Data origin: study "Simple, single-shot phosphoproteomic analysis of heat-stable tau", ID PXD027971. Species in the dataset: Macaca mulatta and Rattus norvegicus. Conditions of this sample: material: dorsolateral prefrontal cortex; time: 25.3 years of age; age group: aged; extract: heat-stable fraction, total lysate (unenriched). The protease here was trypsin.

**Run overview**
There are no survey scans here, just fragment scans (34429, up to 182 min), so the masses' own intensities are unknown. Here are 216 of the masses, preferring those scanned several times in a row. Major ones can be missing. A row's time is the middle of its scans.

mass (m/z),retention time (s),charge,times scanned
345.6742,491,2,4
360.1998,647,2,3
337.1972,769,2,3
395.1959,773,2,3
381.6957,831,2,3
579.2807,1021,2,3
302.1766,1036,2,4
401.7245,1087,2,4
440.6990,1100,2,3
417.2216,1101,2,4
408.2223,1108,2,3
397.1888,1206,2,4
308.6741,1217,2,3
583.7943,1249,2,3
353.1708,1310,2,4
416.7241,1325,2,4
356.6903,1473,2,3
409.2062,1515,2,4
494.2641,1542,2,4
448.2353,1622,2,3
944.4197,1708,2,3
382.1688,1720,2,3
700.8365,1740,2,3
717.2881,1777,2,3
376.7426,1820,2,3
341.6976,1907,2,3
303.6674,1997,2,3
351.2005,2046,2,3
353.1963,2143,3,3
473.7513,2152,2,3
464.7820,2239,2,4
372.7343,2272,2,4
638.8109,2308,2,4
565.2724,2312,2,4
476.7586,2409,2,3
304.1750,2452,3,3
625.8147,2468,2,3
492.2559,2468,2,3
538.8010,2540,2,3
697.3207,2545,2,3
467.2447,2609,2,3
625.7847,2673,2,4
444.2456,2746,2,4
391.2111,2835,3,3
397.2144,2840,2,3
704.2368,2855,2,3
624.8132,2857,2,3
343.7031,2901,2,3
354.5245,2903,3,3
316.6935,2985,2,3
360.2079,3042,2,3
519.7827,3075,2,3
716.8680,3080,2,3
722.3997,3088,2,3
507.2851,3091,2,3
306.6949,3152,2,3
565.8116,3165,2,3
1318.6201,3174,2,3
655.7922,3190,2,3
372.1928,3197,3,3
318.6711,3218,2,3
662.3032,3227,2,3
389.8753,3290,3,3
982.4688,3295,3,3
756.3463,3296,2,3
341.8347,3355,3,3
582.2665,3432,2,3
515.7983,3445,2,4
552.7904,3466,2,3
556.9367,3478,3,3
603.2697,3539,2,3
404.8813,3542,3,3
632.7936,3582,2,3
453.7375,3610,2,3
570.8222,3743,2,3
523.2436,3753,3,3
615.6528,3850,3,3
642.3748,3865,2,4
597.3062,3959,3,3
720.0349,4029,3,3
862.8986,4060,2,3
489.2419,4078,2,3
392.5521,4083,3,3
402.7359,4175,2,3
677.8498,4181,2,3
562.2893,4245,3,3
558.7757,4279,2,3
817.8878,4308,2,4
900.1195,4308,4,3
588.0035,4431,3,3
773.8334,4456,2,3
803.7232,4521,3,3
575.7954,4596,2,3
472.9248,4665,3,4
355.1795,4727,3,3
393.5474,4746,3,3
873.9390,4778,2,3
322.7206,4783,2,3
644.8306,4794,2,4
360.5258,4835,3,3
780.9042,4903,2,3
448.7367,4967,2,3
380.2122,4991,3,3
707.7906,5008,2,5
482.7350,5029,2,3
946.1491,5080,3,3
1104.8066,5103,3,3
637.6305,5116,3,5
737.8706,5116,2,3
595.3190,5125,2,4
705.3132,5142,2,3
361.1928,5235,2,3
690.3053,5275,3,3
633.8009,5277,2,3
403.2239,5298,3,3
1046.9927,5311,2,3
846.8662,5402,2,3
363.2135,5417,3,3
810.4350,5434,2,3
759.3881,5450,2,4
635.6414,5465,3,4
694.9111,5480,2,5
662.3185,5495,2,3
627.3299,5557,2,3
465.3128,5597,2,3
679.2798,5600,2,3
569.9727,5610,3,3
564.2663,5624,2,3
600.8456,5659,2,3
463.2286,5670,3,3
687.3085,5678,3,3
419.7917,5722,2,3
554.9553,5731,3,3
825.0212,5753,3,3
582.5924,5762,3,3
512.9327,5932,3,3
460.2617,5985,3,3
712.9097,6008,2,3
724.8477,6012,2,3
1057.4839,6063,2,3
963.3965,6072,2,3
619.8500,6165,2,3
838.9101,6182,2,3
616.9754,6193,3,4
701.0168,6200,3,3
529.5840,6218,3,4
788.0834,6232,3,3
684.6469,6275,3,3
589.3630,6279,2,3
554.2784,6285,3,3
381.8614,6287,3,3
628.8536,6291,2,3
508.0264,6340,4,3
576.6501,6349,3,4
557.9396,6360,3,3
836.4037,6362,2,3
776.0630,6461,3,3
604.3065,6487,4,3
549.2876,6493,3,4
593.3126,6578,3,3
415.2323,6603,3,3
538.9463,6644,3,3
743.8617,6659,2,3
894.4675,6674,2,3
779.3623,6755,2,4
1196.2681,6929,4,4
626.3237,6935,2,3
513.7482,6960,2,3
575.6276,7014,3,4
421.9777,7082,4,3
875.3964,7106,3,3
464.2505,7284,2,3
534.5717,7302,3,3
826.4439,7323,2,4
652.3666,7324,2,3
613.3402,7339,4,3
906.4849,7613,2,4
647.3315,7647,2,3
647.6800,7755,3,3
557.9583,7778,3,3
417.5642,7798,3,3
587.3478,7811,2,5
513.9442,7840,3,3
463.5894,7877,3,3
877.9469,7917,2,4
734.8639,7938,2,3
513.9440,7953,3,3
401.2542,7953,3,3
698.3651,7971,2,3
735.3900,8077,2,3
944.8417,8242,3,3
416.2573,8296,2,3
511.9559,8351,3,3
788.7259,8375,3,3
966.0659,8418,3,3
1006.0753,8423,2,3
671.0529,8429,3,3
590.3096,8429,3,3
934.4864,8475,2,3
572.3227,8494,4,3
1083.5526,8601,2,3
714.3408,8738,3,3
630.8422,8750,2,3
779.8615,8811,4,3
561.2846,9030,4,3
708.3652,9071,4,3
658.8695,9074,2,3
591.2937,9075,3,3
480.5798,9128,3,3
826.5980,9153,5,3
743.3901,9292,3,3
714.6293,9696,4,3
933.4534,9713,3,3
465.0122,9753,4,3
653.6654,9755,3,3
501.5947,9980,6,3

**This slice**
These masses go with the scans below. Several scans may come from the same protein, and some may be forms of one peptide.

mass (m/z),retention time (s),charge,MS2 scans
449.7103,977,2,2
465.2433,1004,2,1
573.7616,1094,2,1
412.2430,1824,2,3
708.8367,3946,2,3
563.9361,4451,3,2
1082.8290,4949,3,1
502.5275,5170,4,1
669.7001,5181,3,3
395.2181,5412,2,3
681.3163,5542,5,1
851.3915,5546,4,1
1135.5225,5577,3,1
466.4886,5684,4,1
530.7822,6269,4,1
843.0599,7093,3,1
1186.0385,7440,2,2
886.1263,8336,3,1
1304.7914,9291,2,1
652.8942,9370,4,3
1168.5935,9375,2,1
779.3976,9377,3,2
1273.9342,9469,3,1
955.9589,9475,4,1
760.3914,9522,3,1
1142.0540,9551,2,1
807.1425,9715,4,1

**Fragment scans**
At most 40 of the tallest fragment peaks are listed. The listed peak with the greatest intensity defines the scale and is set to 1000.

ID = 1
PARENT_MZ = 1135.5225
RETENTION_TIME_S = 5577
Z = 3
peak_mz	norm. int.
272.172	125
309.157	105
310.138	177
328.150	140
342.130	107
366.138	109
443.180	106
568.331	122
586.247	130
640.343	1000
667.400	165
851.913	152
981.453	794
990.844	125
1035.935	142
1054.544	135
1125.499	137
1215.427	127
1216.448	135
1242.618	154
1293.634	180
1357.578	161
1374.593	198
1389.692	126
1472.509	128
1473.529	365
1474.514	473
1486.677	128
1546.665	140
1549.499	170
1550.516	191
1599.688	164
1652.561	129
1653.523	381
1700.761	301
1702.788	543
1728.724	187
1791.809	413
Leading candidate: TNSDSALHQSTMTPTQPESFTSGSQDVHQKR selected as M+2 0.55; else TN[Deamidated]SDSALHQSTMTPTQPESFTSGSQDVHQKR selected as M+1 0.20; else TNSDSALHQSTMTPTQ[Deamidated]PESFTSGSQDVHQKR selected as M+1 0.10; else another sequence or form 0.15
Source protein: CREB-regulated transcription coactivator 1 isoform 1 (CRTC1, I2CTY8)
Ions assigned, taking the likeliest candidate: {"y4+": 568.331, "y5+ +V": 667.400, "y9+": 1054.544, "y11+ +TS": 1242.618, "y12+ +F": 1389.692, "y15++ +PES": 851.913, "b13+": 1374.593, "b16+ +PTQ": 1700.761, "b13-NH3+": 1357.578}

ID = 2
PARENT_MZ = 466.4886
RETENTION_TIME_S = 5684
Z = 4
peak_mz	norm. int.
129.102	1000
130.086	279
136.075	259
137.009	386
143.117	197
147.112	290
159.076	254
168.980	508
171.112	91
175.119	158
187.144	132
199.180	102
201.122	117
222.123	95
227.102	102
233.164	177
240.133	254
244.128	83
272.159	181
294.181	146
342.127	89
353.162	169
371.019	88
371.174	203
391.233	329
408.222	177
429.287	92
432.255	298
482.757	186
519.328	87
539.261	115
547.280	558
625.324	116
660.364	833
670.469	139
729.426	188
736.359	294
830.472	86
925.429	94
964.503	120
Leading candidate: QKMPEDGLSDDKKPFK 0.90
Source protein: Caldesmon 1 (CALD1, F7H4L5)
Ions assigned: {"y1+ +K": 147.112, "y2+ +F": 294.181, "y3+ +P": 391.233, "y4+ +K": 519.328, "y8+": 964.503, "y8++": 482.757, "y11++ +DGL": 625.324, "y1-H2O+": 129.102, "y1-NH3+": 130.086, "b2-NH3+": 240.133, "b3-NH3+": 371.174, "int PED": 342.127}

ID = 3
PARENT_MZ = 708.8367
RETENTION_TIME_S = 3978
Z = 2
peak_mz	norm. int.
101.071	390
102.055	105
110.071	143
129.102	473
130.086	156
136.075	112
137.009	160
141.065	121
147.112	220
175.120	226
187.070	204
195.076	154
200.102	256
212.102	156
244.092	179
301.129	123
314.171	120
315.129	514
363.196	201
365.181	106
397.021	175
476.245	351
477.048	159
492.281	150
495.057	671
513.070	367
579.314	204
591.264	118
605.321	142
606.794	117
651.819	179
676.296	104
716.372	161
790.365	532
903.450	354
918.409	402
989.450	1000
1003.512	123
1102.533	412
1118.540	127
Leading candidate: NPSDSTVHSPFTK 0.90
Source protein: UBA domain-containing protein (EGK_01352, G7MDT8)
Ions assigned: {"y1+ +K": 147.112, "y4+ +PFT": 492.281, "y5+ +S": 579.314, "y6+ +H": 716.372, "y9+ +STV": 1003.512, "y10+ +D": 1118.540, "y12++ +PS": 651.819, "b2+ +NP": 212.102, "y1-H2O+": 129.102, "y1-NH3+": 130.086, "b2-NH3+": 195.076, "immonium H": 110.071}

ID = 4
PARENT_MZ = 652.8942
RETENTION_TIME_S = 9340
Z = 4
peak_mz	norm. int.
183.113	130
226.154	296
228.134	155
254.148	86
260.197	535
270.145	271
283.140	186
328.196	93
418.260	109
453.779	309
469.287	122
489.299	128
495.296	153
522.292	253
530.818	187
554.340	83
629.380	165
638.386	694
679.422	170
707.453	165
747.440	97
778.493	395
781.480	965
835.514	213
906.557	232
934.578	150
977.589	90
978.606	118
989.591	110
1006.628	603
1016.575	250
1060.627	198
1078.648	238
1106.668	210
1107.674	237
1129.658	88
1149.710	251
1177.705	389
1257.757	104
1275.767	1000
Leading candidate: GVAGALRPLVQATVPATPKPPVLDLK 0.90
Source protein: Cytochrome b-c1 complex subunit Rieske, mitochondrial (LOC700087, G7NLE4)
Ions assigned: {"y2+ +LK": 260.197, "y7+": 781.480, "y9+ +PK": 1006.628, "y10+ +T": 1107.674, "y10++": 554.340, "y12+ +PA": 1275.767, "y12++": 638.386, "b3+ +GVA": 228.134, "b9+": 835.514, "b9++": 418.260, "b10+ +V": 934.578, "y12-H2O+": 1257.757, "y12-H2O++": 629.380, "int PK": 226.154, "int PAT": 270.145, "int PPVLD": 522.292}

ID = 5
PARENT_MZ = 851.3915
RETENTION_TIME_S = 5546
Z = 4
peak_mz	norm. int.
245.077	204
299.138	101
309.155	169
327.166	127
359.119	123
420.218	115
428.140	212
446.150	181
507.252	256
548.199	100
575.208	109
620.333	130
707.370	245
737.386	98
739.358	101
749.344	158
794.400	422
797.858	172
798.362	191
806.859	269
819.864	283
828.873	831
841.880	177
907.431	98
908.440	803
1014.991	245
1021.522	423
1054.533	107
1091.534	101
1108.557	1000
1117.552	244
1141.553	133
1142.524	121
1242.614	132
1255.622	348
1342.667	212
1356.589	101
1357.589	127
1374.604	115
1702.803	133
Leading candidate: TNSDSALHQSTMTPTQPESFTSGSQDVHQKR 0.60; else another sequence or form 0.40
Source protein: CREB-regulated transcription coactivator 1 isoform 1 (CRTC1, I2CTY8), if the peptide is right
Ions assigned: {"y9+": 1054.533, "y10+ +S": 1141.553, "y11+ +T": 1242.614, "y15+": 1702.803, "y18++ +PTQ": 1014.991, "b11+": 1142.524, "b13+ +MT": 1374.604, "y16-NH3++": 907.431, "b13-H2O+": 1356.589, "b13-NH3+": 1357.589, "b16-H2O++": 841.880}

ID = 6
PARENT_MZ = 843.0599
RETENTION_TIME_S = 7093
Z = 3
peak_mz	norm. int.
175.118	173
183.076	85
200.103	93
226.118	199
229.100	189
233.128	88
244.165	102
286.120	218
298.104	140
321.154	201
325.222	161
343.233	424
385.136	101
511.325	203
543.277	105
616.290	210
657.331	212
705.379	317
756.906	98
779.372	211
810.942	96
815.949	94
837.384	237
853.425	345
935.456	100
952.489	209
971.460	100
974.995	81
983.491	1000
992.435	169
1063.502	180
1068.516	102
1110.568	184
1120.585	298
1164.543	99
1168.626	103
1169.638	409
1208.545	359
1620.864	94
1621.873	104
Leading candidate: QADSC[Carbamidomethyl]PYGTVYLSPPADTSWRR 0.90
Source protein: CREB-regulated transcription coactivator 1 isoform 1 (CRTC1, I2CTY8)
Ions assigned: {"y1+ +R": 175.118, "y5+": 705.379, "y9++": 543.277, "y15++": 853.425, "y17++ +PY": 983.491, "y18++ +C[Carbamidomethyl]": 1063.502, "y20++ +DS": 1164.543, "b2+ +QA": 200.103, "y8-NH3+": 971.460, "y9-NH3+": 1068.516, "b2-NH3+": 183.076, "b3-NH3+": 298.104, "b4-NH3+": 385.136, "precursor-NH3+++": 837.384}

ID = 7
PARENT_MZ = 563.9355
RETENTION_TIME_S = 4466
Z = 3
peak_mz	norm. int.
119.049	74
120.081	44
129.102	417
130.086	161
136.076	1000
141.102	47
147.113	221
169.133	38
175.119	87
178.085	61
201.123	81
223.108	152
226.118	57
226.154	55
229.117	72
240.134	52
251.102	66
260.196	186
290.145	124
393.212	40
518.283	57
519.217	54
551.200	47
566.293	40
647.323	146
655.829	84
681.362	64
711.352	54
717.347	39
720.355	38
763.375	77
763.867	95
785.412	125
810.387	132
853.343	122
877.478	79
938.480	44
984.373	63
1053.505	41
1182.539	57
Leading candidate: YSEKEDKYEEEIK 0.99
Source protein: Tropomyosin 4 (TPM4, I0FUR1)
Ions assigned: {"y1+ +K": 147.113, "y2+ +I": 260.196, "y4+ +EE": 518.283, "y5+ +E": 647.323, "y6+ +Y": 810.387, "y7+ +K": 938.480, "y8+ +D": 1053.505, "y9+ +E": 1182.539, "y10++ +K": 655.829, "y11++ +E": 720.355, "y12++ +S": 763.867, "b2+ +YS": 251.102, "y1-H2O+": 129.102, "y1-NH3+": 130.086, "y11-H2O++": 711.352, "a2+": 223.108, "int YEEE": 551.200, "immonium Y": 136.076}

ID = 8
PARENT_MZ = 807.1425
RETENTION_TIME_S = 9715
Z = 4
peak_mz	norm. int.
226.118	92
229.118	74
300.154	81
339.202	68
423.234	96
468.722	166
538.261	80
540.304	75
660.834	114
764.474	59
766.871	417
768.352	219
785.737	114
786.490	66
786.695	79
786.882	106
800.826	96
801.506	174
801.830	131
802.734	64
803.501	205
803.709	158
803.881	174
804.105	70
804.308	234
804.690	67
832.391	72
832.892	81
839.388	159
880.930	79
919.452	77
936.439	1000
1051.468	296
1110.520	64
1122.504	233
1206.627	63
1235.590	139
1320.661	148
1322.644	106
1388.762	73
Leading candidate: IDPLTLDGLHMLNDPDMVLADPATEDTFR 0.90
Source protein: CREB-regulated transcription coactivator 1 isoform 1 (CRTC1, I2CTY8)
Ions assigned: {"y3+ +TFR": 423.234, "y4+ +D": 538.261, "y6+ +TE": 768.352, "y7+ +A": 839.388, "y8+ +P": 936.439, "y8++": 468.722, "y9+ +D": 1051.468, "y10+ +A": 1122.504, "y11+ +L": 1235.590, "b2+ +ID": 229.118, "b5+ +PLT": 540.304, "b11+": 1206.627, "b16++": 880.930, "int LAD": 300.154}

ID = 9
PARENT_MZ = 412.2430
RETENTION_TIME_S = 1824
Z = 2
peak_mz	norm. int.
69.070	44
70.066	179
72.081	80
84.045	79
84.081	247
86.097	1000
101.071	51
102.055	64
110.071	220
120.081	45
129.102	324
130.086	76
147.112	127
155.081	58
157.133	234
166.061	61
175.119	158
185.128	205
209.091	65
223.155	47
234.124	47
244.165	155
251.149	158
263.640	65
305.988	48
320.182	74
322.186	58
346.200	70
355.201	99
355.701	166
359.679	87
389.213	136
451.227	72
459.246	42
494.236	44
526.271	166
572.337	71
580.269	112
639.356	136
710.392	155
Leading candidate: IALHNQK 0.95
Source protein: CREB-regulated transcription coactivator 1 isoform 1 (CRTC1, I2CTY8)
Ions assigned: {"y1+ +K": 147.112, "y3+ +NQ": 389.213, "y4+ +H": 526.271, "y4++": 263.640, "y5+ +L": 639.356, "y5++": 320.182, "y6+ +A": 710.392, "y6++": 355.701, "b2+ +IA": 185.128, "y1-H2O+": 129.102, "y1-NH3+": 130.086, "a2+": 157.133, "int LH-CO": 223.155, "int LH": 251.149, "int ALH": 322.186, "immonium Q-NH3": 84.045, "immonium K-NH3": 84.081, "immonium L/I": 86.097, "immonium Q": 101.071, "immonium H": 110.071}

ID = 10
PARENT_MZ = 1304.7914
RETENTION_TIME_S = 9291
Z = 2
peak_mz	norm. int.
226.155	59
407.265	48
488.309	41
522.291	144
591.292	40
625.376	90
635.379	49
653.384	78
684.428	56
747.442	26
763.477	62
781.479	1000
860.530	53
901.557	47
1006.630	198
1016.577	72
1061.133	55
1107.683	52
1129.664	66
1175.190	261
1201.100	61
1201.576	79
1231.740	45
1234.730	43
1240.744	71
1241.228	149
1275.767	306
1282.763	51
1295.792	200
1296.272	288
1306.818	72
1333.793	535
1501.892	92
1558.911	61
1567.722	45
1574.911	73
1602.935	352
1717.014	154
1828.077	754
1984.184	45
Same neutral mass as scan 4, in a different charge state. Shared peaks include that scan's y7+, y9+, y10+ and y12+.
Leading candidate: GVAGALRPLVQATVPATPKPPVLDLK 0.90
Source protein: Cytochrome b-c1 complex subunit Rieske, mitochondrial (LOC700087, G7NLE4)
Ions assigned: {"y4+": 488.309, "y6+ +PV": 684.428, "y7+ +P": 781.479, "y9+ +PK": 1006.630, "y10+ +T": 1107.683, "y12+ +PA": 1275.767, "y19+": 1984.184, "b7+": 625.376, "b13+": 1234.730, "b14+ +V": 1333.793, "b16+ +PA": 1501.892, "b17+ +T": 1602.935, "b19+ +PK": 1828.077, "b22++ +PPV": 1061.133, "b24++ +LD": 1175.190, "b25++ +L": 1231.740, "y7-H2O+": 763.477, "precursor-H2O++": 1295.792, "precursor-NH3++": 1296.272, "int PK": 226.155, "int PPVL": 407.265, "int PPVLD": 522.291, "int PPVLDL": 635.379}

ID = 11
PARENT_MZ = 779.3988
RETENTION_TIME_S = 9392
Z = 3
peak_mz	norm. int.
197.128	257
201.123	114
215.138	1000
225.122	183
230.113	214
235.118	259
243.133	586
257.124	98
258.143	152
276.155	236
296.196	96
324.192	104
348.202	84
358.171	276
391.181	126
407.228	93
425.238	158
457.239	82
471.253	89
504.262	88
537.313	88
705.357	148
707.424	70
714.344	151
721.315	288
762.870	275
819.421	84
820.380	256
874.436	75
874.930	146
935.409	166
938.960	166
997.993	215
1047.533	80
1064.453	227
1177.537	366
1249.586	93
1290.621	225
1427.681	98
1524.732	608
Leading candidate: ELVTQQLPHLLEDVGC[Carbamidomethyl]LDEK 0.99
Source protein: Protein S100-A13 (S100A13, G7MDR8)
Ions assigned: {"y2+ +EK": 276.155, "y3+ +D": 391.181, "y4+ +L": 504.262, "y6+ +GC[Carbamidomethyl]": 721.315, "y7+ +V": 820.380, "y8+ +D": 935.409, "y9+ +E": 1064.453, "y10+ +L": 1177.537, "y11+ +L": 1290.621, "y12+ +H": 1427.681, "y12++": 714.344, "y13+ +P": 1524.732, "y13++": 762.870, "y17++": 997.993, "y18++ +V": 1047.533, "b2+ +EL": 243.133, "y2-H2O+": 258.143, "y15-H2O++": 874.436, "y15-NH3++": 874.930, "y16-NH3++": 938.960, "b2-H2O+": 225.122, "b3-H2O+": 324.192, "b4-H2O+": 425.238, "a2+": 215.138, "int VT": 201.123, "int TQ": 230.113, "int PH": 235.118, "int QQ": 257.124, "int LPH": 348.202, "int TQQ": 358.171, "int VTQQ": 457.239, "int TQQL": 471.253, "int PHLLED": 705.357}

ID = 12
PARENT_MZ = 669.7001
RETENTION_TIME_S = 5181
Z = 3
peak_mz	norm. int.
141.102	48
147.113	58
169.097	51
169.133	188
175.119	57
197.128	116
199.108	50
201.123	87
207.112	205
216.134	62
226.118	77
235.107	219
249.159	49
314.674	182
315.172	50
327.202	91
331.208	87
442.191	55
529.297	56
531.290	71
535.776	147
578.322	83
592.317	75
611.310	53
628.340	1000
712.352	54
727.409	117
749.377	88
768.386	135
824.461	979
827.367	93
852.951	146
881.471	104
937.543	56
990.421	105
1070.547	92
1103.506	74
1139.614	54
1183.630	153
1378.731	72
Leading candidate: SSKPTKPAASDLPVPAEGVR 0.98
Source protein: Caldesmon 1 (CALD1, F7H4L5)
Ions assigned: {"y1+ +R": 175.119, "y3+ +GV": 331.208, "y5+ +AE": 531.290, "y6+ +P": 628.340, "y6++": 314.674, "y7+ +V": 727.409, "y8+ +P": 824.461, "y9+ +L": 937.543, "y11+ +SD": 1139.614, "y14+ +PAA": 1378.731, "b11+": 1070.547, "b11++": 535.776, "b12+ +L": 1183.630, "b12++": 592.317, "y6-NH3+": 611.310, "int PA-CO": 141.102, "int PA": 169.097, "int PV-CO": 169.133, "int PV": 197.128, "int PT": 199.108, "int SK": 216.134, "int KPT": 327.202, "int PAASD": 442.191}

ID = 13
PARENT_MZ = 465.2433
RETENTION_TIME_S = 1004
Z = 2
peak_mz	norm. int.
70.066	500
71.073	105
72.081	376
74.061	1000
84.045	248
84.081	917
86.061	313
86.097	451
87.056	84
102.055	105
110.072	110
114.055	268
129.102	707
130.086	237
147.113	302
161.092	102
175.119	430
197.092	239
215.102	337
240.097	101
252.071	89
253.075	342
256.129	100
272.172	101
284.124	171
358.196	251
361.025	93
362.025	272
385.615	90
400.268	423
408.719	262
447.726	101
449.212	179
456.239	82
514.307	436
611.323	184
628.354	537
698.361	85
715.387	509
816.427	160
Leading candidate: [Acetyl]-ATSNNPRK 0.99
Source protein: CREB-regulated transcription coactivator 1 isoform 1 (CRTC1, I2CTY8)
Ions assigned: {"y1+ +K": 147.113, "y3+ +PR": 400.268, "y4+ +N": 514.307, "y5+ +N": 628.354, "y6+ +S": 715.387, "y6++": 358.196, "y7+ +T": 816.427, "y7++": 408.719, "b1+ +[Acetyl]-A": 114.055, "b2+ +T": 215.102, "y1-H2O+": 129.102, "y1-NH3+": 130.086, "y5-NH3+": 611.323, "y6-NH3+": 698.361, "b2-H2O+": 197.092, "b3-H2O+": 284.124, "a1+": 86.061, "precursor-H2O++": 456.239, "immonium P": 70.066, "immonium T": 74.061, "immonium K-NH3": 84.081, "immonium N": 87.056}

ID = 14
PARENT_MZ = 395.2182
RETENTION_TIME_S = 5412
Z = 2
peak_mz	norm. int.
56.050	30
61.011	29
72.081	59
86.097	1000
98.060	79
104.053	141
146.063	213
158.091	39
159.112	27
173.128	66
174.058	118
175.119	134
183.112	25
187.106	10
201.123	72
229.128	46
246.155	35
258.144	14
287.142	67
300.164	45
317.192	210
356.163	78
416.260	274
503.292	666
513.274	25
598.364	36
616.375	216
Leading candidate: [Acetyl]-MLSVAAR 0.99
Source protein: Cytochrome b-c1 complex subunit Rieske, mitochondrial (LOC700087, G7NLE4)
Ions assigned: {"y1+ +R": 175.119, "y2+ +A": 246.155, "y3+ +A": 317.192, "y4+ +V": 416.260, "y5+ +S": 503.292, "y6+ +L": 616.375, "b1+ +[Acetyl]-M": 174.058, "b2+ +L": 287.142, "y1-NH3+": 158.091, "y2-NH3+": 229.128, "y3-NH3+": 300.164, "y6-H2O+": 598.364, "b3-H2O+": 356.163, "a1+": 146.063, "int SV-CO": 159.112, "int LS-CO": 173.128, "int LS-H2O": 183.112, "int SV": 187.106, "int LS": 201.123, "int SVA": 258.144, "immonium V": 72.081, "immonium L/I": 86.097, "immonium M": 104.053}

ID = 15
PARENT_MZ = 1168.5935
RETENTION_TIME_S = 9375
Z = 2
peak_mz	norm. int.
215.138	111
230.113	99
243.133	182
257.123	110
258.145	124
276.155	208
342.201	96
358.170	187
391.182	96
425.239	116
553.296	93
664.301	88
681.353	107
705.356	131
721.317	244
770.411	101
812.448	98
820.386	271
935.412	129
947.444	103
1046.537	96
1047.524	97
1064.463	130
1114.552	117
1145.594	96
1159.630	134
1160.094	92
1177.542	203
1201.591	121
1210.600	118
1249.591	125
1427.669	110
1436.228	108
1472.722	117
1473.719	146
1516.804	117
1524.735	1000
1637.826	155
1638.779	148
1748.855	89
The same neutral mass as scan 11, at another charge and at about the same time. Recurring here: scan 11's y6+, y7+, y8+, y9+, y10+, y12+, y13+ and y18++.
Leading candidate: ELVTQQLPHLLEDVGC[Carbamidomethyl]LDEK 0.99
Source protein: Protein S100-A13 (S100A13, G7MDR8)
Ions assigned: {"y2+ +EK": 276.155, "y3+ +D": 391.182, "y5+ +C[Carbamidomethyl]L": 664.301, "y6+ +G": 721.317, "y7+ +V": 820.386, "y8+ +D": 935.412, "y9+ +E": 1064.463, "y10+ +L": 1177.542, "y12+ +HL": 1427.669, "y13+ +P": 1524.735, "y14+ +L": 1637.826, "y18++": 1047.524, "b2+ +EL": 243.133, "b3+ +V": 342.201, "b7+": 812.448, "b10+ +PHL": 1159.630, "b13+ +LED": 1516.804, "y2-H2O+": 258.145, "y15-NH3+": 1748.855, "b4-H2O+": 425.239, "b5-H2O+": 553.296, "b6-H2O+": 681.353, "a2+": 215.138, "precursor-NH3++": 1160.094, "int TQ": 230.113, "int QQ": 257.123, "int TQQ": 358.170, "int PHLLED": 705.356}

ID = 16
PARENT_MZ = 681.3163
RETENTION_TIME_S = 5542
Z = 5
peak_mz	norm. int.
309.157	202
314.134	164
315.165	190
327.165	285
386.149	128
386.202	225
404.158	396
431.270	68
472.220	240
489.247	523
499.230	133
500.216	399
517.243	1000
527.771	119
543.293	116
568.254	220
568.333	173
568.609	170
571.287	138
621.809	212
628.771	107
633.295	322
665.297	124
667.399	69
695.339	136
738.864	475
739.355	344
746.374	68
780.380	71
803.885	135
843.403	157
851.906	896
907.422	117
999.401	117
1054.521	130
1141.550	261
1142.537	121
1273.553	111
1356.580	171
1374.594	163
Leading candidate: TNSDSALHQSTMTPTQPESFTSGSQDVHQKR 0.90
Source protein: CREB-regulated transcription coactivator 1 isoform 1 (CRTC1, I2CTY8)
Ions assigned: {"y3+ +QKR": 431.270, "y4+ +H": 568.333, "y5+ +V": 667.399, "y9+": 1054.521, "y9++": 527.771, "y10+ +S": 1141.550, "y10++": 571.287, "y11++ +T": 621.809, "y12++ +F": 695.339, "y13++ +S": 738.864, "y15++ +PE": 851.906, "b12+": 1273.553, "b13+ +T": 1374.594, "y15-NH3++": 843.403, "y16-NH3++": 907.422, "b12-NH3++": 628.771, "b13-H2O+": 1356.580, "int PTQ-H2O": 309.157, "int PES": 314.134, "int PTQ": 327.165}

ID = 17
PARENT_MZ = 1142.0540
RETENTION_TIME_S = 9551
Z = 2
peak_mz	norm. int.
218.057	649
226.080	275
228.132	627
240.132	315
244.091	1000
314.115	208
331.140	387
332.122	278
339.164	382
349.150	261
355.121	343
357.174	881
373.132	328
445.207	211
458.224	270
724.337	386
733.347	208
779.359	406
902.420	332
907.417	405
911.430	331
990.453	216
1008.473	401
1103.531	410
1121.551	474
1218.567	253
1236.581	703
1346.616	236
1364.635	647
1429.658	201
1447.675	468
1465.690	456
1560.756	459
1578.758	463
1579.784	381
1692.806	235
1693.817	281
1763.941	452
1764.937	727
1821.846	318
Leading candidate: EENVGLHQTLDQTLNELNCI 0.95
Source protein: Tropomyosin 4 (TPM4, I0FUR1)
Ions assigned: {"y3+ +NCI": 349.150, "b3+ +EEN": 373.132, "b7+": 779.359, "b8+ +Q": 907.417, "b9+ +T": 1008.473, "b10+ +L": 1121.551, "b11+ +D": 1236.581, "b12+ +Q": 1364.635, "b13+ +T": 1465.690, "b13++": 733.347, "b14+ +L": 1578.758, "b15+ +N": 1692.806, "b16+ +E": 1821.846, "b16++": 911.430, "y3-H2O+": 331.140, "y3-NH3+": 332.122, "y4-NH3+": 445.207, "y8-NH3+": 902.420, "b3-H2O+": 355.121, "b9-H2O+": 990.453, "b10-H2O+": 1103.531, "b11-H2O+": 1218.567, "b12-H2O+": 1346.616, "b13-H2O+": 1447.675, "b13-H2O++": 724.337, "b14-H2O+": 1560.756, "int NC": 218.057, "int EN-H2O": 226.080, "int LN": 228.132, "int EN": 244.091, "int LDQ": 357.174, "int QTLD": 458.224, "b15+ iso1": 1693.817}

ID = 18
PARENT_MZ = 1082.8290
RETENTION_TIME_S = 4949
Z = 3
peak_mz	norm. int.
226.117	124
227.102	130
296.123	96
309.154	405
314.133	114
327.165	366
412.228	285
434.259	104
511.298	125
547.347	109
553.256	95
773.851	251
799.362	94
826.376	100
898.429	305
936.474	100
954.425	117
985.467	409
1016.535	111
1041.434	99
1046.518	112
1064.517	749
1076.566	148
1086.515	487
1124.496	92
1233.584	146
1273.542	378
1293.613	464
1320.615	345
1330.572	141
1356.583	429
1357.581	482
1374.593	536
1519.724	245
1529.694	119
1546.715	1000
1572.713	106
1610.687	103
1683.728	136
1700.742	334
Compared with scan 16, the neutral mass is about 156.08 Da lighter. Shared peaks include that scan's b12+ and b13+. Shifted by that mass, divided by the ion's charge: that scan's y9+ to 898.429 (y8+ here), y10+ to 985.467 (y9+ here), y15++ to 773.851 (y14++ here).
Leading candidate: TNSDSALHQSTMTPTQPESFTSGSQDVHQK 0.90
Source protein: CREB-regulated transcription coactivator 1 isoform 1 (CRTC1, I2CTY8)
Ions assigned: {"y3+ +HQK": 412.228, "y4+ +V": 511.298, "y8+": 898.429, "y9+ +S": 985.467, "y10+ +T": 1086.515, "y11+ +F": 1233.584, "y12+ +S": 1320.615, "y14+ +PE": 1546.715, "y14++": 773.851, "b8+": 826.376, "b9+ +Q": 954.425, "b12+ +STM": 1273.542, "b13+ +T": 1374.593, "b15+ +PT": 1572.713, "b16+ +Q": 1700.742, "y14-NH3+": 1529.694, "b11-H2O+": 1124.496, "b13-H2O+": 1356.583, "b13-NH3+": 1357.581, "b16-NH3+": 1683.728, "int QP": 226.117, "int PE": 227.102, "int PES-H2O": 296.123, "int PTQ-H2O": 309.154, "int PES": 314.133, "int PTQ": 327.165, "int PTQPE": 553.256}

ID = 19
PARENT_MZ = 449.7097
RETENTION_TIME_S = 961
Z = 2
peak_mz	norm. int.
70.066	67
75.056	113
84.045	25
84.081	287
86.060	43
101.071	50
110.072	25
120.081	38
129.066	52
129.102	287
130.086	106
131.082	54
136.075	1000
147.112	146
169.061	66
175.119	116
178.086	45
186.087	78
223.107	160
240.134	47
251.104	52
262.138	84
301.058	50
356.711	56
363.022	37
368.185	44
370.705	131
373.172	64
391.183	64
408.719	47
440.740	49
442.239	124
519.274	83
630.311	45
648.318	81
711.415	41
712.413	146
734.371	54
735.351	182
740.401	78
Relative to scan 7, the neutral mass is about 791.38 Da lighter. Shared peaks include that scan's b2+ and y1+. Moved by the same mass, divided by the ion's charge: scan 7's y12++ to 368.185 (y6++ here).
Leading candidate: YSEKEDK 0.99
Source protein: Tropomyosin 4 (TPM4, I0FUR1)
Ions assigned: {"y1+ +K": 147.112, "y2+ +D": 262.138, "y3+ +E": 391.183, "y4+ +K": 519.274, "y5+ +E": 648.318, "y6+ +S": 735.351, "y6++": 368.185, "b2+ +YS": 251.104, "y1-H2O+": 129.102, "y1-NH3+": 130.086, "y3-H2O+": 373.172, "y5-H2O+": 630.311, "a2+": 223.107, "immonium E-H2O": 84.045, "immonium K-NH3": 84.081, "immonium Y": 136.075}

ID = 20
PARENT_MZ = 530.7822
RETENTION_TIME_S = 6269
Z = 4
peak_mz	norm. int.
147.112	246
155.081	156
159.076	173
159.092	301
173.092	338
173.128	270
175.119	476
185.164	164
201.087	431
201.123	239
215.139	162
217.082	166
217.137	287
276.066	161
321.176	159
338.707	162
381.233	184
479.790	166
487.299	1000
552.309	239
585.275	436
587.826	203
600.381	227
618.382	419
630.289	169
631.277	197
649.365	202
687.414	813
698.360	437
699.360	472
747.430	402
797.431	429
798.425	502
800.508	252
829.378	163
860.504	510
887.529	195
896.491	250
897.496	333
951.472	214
Leading candidate: QKEFDPTVTDASLSLPSKR selected as M+1 0.90
Source protein: Caldesmon 1 (CALD1, F7H4L5)
Ions assigned: {"y1+ +R": 175.119, "y4+ +PSK": 487.299, "y5+ +L": 600.381, "y6+ +S": 687.414, "y7+ +L": 800.508, "y8+ +S": 887.529, "y9++ +A": 479.790, "y11++ +TD": 587.826, "b5-H2O+": 630.289, "b5-NH3+": 631.277, "b7-NH3+": 829.378}

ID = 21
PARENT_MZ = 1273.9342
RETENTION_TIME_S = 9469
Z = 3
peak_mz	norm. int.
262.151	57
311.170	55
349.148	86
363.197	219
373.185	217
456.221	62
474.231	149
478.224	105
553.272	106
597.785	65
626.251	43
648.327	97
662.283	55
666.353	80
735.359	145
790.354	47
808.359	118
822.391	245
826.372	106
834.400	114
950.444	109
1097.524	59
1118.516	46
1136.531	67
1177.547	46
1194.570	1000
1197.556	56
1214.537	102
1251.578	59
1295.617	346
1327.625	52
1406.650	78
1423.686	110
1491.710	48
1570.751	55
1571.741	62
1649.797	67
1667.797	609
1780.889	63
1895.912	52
Leading candidate: GQYYGGSLPNVNQIGSGTMDLPFQTPFQSSGLDTSR 0.99
Source protein: CREB-regulated transcription coactivator 1 isoform 1 (CRTC1, I2CTY8)
Ions assigned: {"y2+ +SR": 262.151, "y3+ +T": 363.197, "y4+ +D": 478.224, "y6+ +GL": 648.327, "y7+ +S": 735.359, "y8+ +S": 822.391, "y9+ +Q": 950.444, "y10+ +F": 1097.524, "y11+ +P": 1194.570, "y11++": 597.785, "y12+ +T": 1295.617, "y13+ +Q": 1423.686, "y14+ +F": 1570.751, "y15+ +P": 1667.797, "y15++": 834.400, "y16+ +L": 1780.889, "y17+ +D": 1895.912, "b3+ +GQY": 349.148, "b6+ +YGG": 626.251, "b8+ +SL": 826.372, "b11+ +PNV": 1136.531, "b14+ +NQI": 1491.710, "y11-NH3+": 1177.547, "y13-NH3+": 1406.650, "y15-H2O+": 1649.797, "b8-H2O+": 808.359, "b11-H2O+": 1118.516, "int PNV": 311.170, "int PFQ": 373.185, "int NVNQ": 456.221, "int PFQT": 474.231, "int PNVNQ": 553.272, "int PNVNQI": 666.353, "y14+ iso1": 1571.741}

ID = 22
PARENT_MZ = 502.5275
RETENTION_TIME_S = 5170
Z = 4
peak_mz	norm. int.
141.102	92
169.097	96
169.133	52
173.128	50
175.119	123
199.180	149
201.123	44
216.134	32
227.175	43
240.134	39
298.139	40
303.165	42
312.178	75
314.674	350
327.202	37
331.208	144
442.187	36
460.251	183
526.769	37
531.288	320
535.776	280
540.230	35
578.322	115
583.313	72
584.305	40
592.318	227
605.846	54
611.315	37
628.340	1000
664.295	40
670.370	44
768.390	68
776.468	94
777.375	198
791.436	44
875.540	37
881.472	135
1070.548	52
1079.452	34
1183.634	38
Same neutral mass as scan 12, at another charge and at about the same time. The peaks in common include scan 12's b11++, b12+, b12++, y1+, y3+, y5+, y6+ and y6++.
Leading candidate: SSKPTKPAASDLPVPAEGVR 0.90
Source protein: Caldesmon 1 (CALD1, F7H4L5)
Ions assigned: {"y1+ +R": 175.119, "y3+ +GV": 331.208, "y4+ +E": 460.251, "y5+ +A": 531.288, "y6+ +P": 628.340, "y6++": 314.674, "b3+ +SSK": 303.165, "b11+": 1070.548, "b11++": 535.776, "b12+ +L": 1183.634, "b12++": 592.318, "y6-NH3+": 611.315, "b11-H2O++": 526.769, "b12-H2O++": 583.313, "int PA-CO": 141.102, "int PA": 169.097, "int SK": 216.134, "int PAA": 240.134, "int PAE": 298.139, "int KPT": 327.202}

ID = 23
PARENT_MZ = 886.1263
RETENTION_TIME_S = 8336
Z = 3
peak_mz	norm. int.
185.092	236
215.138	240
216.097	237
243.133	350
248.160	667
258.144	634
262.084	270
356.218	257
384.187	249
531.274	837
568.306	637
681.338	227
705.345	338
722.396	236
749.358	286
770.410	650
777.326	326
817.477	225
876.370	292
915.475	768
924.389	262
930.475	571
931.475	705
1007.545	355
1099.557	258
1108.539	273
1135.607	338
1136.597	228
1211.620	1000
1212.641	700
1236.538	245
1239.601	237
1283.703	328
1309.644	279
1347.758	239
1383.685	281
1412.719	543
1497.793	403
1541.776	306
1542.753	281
Leading candidate: ELLVSQHTVQLVGGLS[Phospho]PLSSPADTK 0.90
Source protein: Apoptotic chromatin condensation inducer in the nucleus (ACIN1, A0A1D5QZ94)
Ions assigned: {"y2+ +TK": 248.160, "y5+ +PAD": 531.274, "y7+ +SS": 705.345, "y9+ +PL": 915.475, "b2+ +EL": 243.133, "b3+ +L": 356.218, "b9+": 1007.545, "b10+ +Q": 1135.607, "b10++": 568.306, "b12+ +LV": 1347.758, "y13-H3PO4+": 1211.620, "b14-H2O++": 722.396, "a2+": 215.138}

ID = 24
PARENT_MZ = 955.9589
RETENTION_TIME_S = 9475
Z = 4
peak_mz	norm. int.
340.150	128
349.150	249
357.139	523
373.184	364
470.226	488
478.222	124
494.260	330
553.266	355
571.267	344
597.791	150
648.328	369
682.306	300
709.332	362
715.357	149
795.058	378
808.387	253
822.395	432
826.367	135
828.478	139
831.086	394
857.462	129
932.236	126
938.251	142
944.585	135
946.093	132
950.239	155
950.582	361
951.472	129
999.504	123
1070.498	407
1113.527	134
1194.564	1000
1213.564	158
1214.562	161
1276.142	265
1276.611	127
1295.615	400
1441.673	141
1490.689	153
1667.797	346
Leading candidate: GQYYGGSLPNVNQIGSGTMDLPFQTPFQSSGLDTSR selected as M+1 0.55; else another sequence or form 0.45
Source protein: CREB-regulated transcription coactivator 1 isoform 1 (CRTC1, I2CTY8), if the peptide is right
Ions assigned: {"y4+": 478.222, "y6+ +GL": 648.328, "y8+ +SS": 822.395, "y11+ +PFQ": 1194.564, "y11++": 597.791, "y12+ +T": 1295.615, "y15+ +PFQ": 1667.797, "b3+ +GQY": 349.150, "b8+": 826.367, "y24-H2O++": 1276.611, "int PFQ": 373.184, "int PNVNQ": 553.266}

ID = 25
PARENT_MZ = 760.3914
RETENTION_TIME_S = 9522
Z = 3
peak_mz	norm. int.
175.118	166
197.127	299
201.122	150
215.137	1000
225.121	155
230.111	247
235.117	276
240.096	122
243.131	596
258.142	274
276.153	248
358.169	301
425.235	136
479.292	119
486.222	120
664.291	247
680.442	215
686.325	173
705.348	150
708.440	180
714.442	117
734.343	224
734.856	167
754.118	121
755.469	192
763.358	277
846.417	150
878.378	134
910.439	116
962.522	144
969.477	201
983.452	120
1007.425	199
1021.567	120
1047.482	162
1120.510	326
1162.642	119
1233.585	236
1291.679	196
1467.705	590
Against scan 15, this peptide measures about 57.02 Da lighter. Shared peaks include scan 15's b2+ and y2+. Moved by the same mass: scan 15's y6+ to 664.291, y7+ to 763.358, y8+ to 878.378, y9+ to 1007.425, y10+ to 1120.510.
Leading candidate: ELVTQQLPHLLEDVGCLDEK 0.99
Source protein: Protein S100-A13 (S100A13, G7MDR8)
Ions assigned: {"y2+ +EK": 276.153, "y6+": 664.291, "y7+ +V": 763.358, "y8+ +D": 878.378, "y9+ +E": 1007.425, "y10+ +L": 1120.510, "y11+ +L": 1233.585, "y13+ +PH": 1467.705, "y17++": 969.477, "b2+ +EL": 243.131, "y2-H2O+": 258.142, "y15-NH3++": 846.417, "y16-NH3++": 910.439, "b2-H2O+": 225.121, "b4-H2O+": 425.235, "a2+": 215.137, "int VT": 201.122, "int TQ": 230.111, "int PH": 235.117, "int TQQ": 358.169, "int PHLLED": 705.348}

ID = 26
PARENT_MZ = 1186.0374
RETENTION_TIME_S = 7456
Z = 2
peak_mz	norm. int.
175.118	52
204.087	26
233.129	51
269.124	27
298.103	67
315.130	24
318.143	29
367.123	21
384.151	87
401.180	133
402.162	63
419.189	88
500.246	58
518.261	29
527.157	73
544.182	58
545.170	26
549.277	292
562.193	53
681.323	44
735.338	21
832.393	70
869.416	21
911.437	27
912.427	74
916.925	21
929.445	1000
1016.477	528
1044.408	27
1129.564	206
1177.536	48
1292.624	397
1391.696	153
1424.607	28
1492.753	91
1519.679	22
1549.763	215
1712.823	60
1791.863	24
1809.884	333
Leading candidate: QADSC[Carbamidomethyl]PYGTVYLSPPADTSWR 0.99
Source protein: CREB-regulated transcription coactivator 1 isoform 1 (CRTC1, I2CTY8)
Ions assigned: {"y1+ +R": 175.118, "y4+ +TSW": 549.277, "y6+ +AD": 735.338, "y7+ +P": 832.393, "y8+ +P": 929.445, "y9+ +S": 1016.477, "y10+ +L": 1129.564, "y11+ +Y": 1292.624, "y12+ +V": 1391.696, "y13+ +T": 1492.753, "y14+ +G": 1549.763, "y15+ +Y": 1712.823, "y16+ +P": 1809.884, "b3+ +QAD": 315.130, "b4+ +S": 402.162, "b5+ +C[Carbamidomethyl]": 562.193, "y8-H2O+": 911.437, "y8-NH3+": 912.427, "y16-H2O+": 1791.863, "b3-NH3+": 298.103, "b4-H2O+": 384.151, "b5-H2O+": 544.182, "b5-NH3+": 545.170, "b13-H2O+": 1424.607, "int PYG": 318.143, "int PYGT": 419.189, "int PYGTV": 518.261, "int PYGTVY": 681.323}

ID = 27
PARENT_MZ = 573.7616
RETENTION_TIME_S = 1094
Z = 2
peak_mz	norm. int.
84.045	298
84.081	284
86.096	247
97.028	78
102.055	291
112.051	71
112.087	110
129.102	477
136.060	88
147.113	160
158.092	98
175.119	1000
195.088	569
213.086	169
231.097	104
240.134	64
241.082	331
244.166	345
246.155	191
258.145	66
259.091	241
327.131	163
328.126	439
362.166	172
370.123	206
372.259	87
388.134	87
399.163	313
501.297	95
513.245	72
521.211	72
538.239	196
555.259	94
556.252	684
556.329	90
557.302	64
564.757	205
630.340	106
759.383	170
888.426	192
Leading candidate: EEEEEEKPK 0.99
Source protein: Caldesmon 1 (CALD1, F7H4L5)
Ions assigned: {"y1+ +K": 147.113, "y2+ +P": 244.166, "y3+ +K": 372.259, "y4+ +E": 501.297, "y5+ +E": 630.340, "y6+ +E": 759.383, "y7+ +E": 888.426, "b2+ +EE": 259.091, "b3+ +E": 388.134, "y1-H2O+": 129.102, "b2-H2O+": 241.082, "b3-H2O+": 370.123, "a1+": 102.055, "a2+": 231.097, "precursor-H2O++": 564.757, "immonium E-H2O": 84.045, "immonium K-NH3": 84.081}

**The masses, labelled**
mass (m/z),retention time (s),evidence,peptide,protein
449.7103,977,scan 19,YSEKEDK,TPM4
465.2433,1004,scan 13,[Acetyl]-ATSNNPRK,CRTC1
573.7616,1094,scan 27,EEEEEEKPK,CALD1
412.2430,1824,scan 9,IALHNQK,CRTC1
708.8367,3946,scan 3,NPSDSTVHSPFTK,UBA domain-containing protein (G7MDT8)
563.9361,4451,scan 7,YSEKEDKYEEEIK,TPM4
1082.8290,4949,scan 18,TNSDSALHQSTMTPTQPESFTSGSQDVHQK,CRTC1
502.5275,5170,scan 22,SSKPTKPAASDLPVPAEGVR,CALD1
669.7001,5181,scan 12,SSKPTKPAASDLPVPAEGVR,CALD1
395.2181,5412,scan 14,[Acetyl]-MLSVAAR,"Cytochrome b-c1 complex subunit Rieske, mitochondrial (G7NLE4)"
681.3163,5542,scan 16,TNSDSALHQSTMTPTQPESFTSGSQDVHQKR,CRTC1
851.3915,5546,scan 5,TNSDSALHQSTMTPTQPESFTSGSQDVHQKR (uncertain),"CRTC1, if the peptide is right"
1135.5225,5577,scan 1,TNSDSALHQSTMTPTQPESFTSGSQDVHQKR selected as M+2 (uncertain),CRTC1
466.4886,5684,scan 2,QKMPEDGLSDDKKPFK,CALD1
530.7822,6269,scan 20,QKEFDPTVTDASLSLPSKR selected as M+1,CALD1
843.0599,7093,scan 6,QADSC[Carbamidomethyl]PYGTVYLSPPADTSWRR,CRTC1
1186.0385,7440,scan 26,QADSC[Carbamidomethyl]PYGTVYLSPPADTSWR,CRTC1
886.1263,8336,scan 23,ELLVSQHTVQLVGGLS[Phospho]PLSSPADTK,ACIN1
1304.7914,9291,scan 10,GVAGALRPLVQATVPATPKPPVLDLK,"Cytochrome b-c1 complex subunit Rieske, mitochondrial (G7NLE4)"
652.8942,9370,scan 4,GVAGALRPLVQATVPATPKPPVLDLK,"Cytochrome b-c1 complex subunit Rieske, mitochondrial (G7NLE4)"
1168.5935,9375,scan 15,ELVTQQLPHLLEDVGC[Carbamidomethyl]LDEK,S100A13
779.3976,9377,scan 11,ELVTQQLPHLLEDVGC[Carbamidomethyl]LDEK,S100A13
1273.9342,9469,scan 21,GQYYGGSLPNVNQIGSGTMDLPFQTPFQSSGLDTSR,CRTC1
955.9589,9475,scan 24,GQYYGGSLPNVNQIGSGTMDLPFQTPFQSSGLDTSR selected as M+1 (uncertain),"CRTC1, if the peptide is right"
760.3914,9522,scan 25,ELVTQQLPHLLEDVGCLDEK,S100A13
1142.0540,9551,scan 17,EENVGLHQTLDQTLNELNCI,TPM4
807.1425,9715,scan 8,IDPLTLDGLHMLNDPDMVLADPATEDTFR,CRTC1

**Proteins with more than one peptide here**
- Scans 1, 6, 8, 9, 13, 16, 18, 21 and 26: 8 peptides of CREB-regulated transcription coactivator 1 isoform 1 (CRTC1, I2CTY8). These scans cover residues 2-9, 14-20, 58-93, 127-179 and 602-630 of its 634 residues. Scans 5 and 24 may belong here too.
- Scans 2, 12, 20, 22 and 27: 4 peptides of Caldesmon 1 (CALD1, F7H4L5). These scans cover residues 118-136, 191-199, 634-649 and 705-724 of its 807 residues.
- Scans 4, 10 and 14: 2 peptides of Cytochrome b-c1 complex subunit Rieske, mitochondrial (LOC700087, G7NLE4). These scans cover residues 1-7 and 21-46 of its 274 residues.
- Scans 7, 17 and 19: 3 peptides of Tropomyosin 4 (TPM4, I0FUR1). These scans cover residues 214-226 and 265-284 of its 284 residues.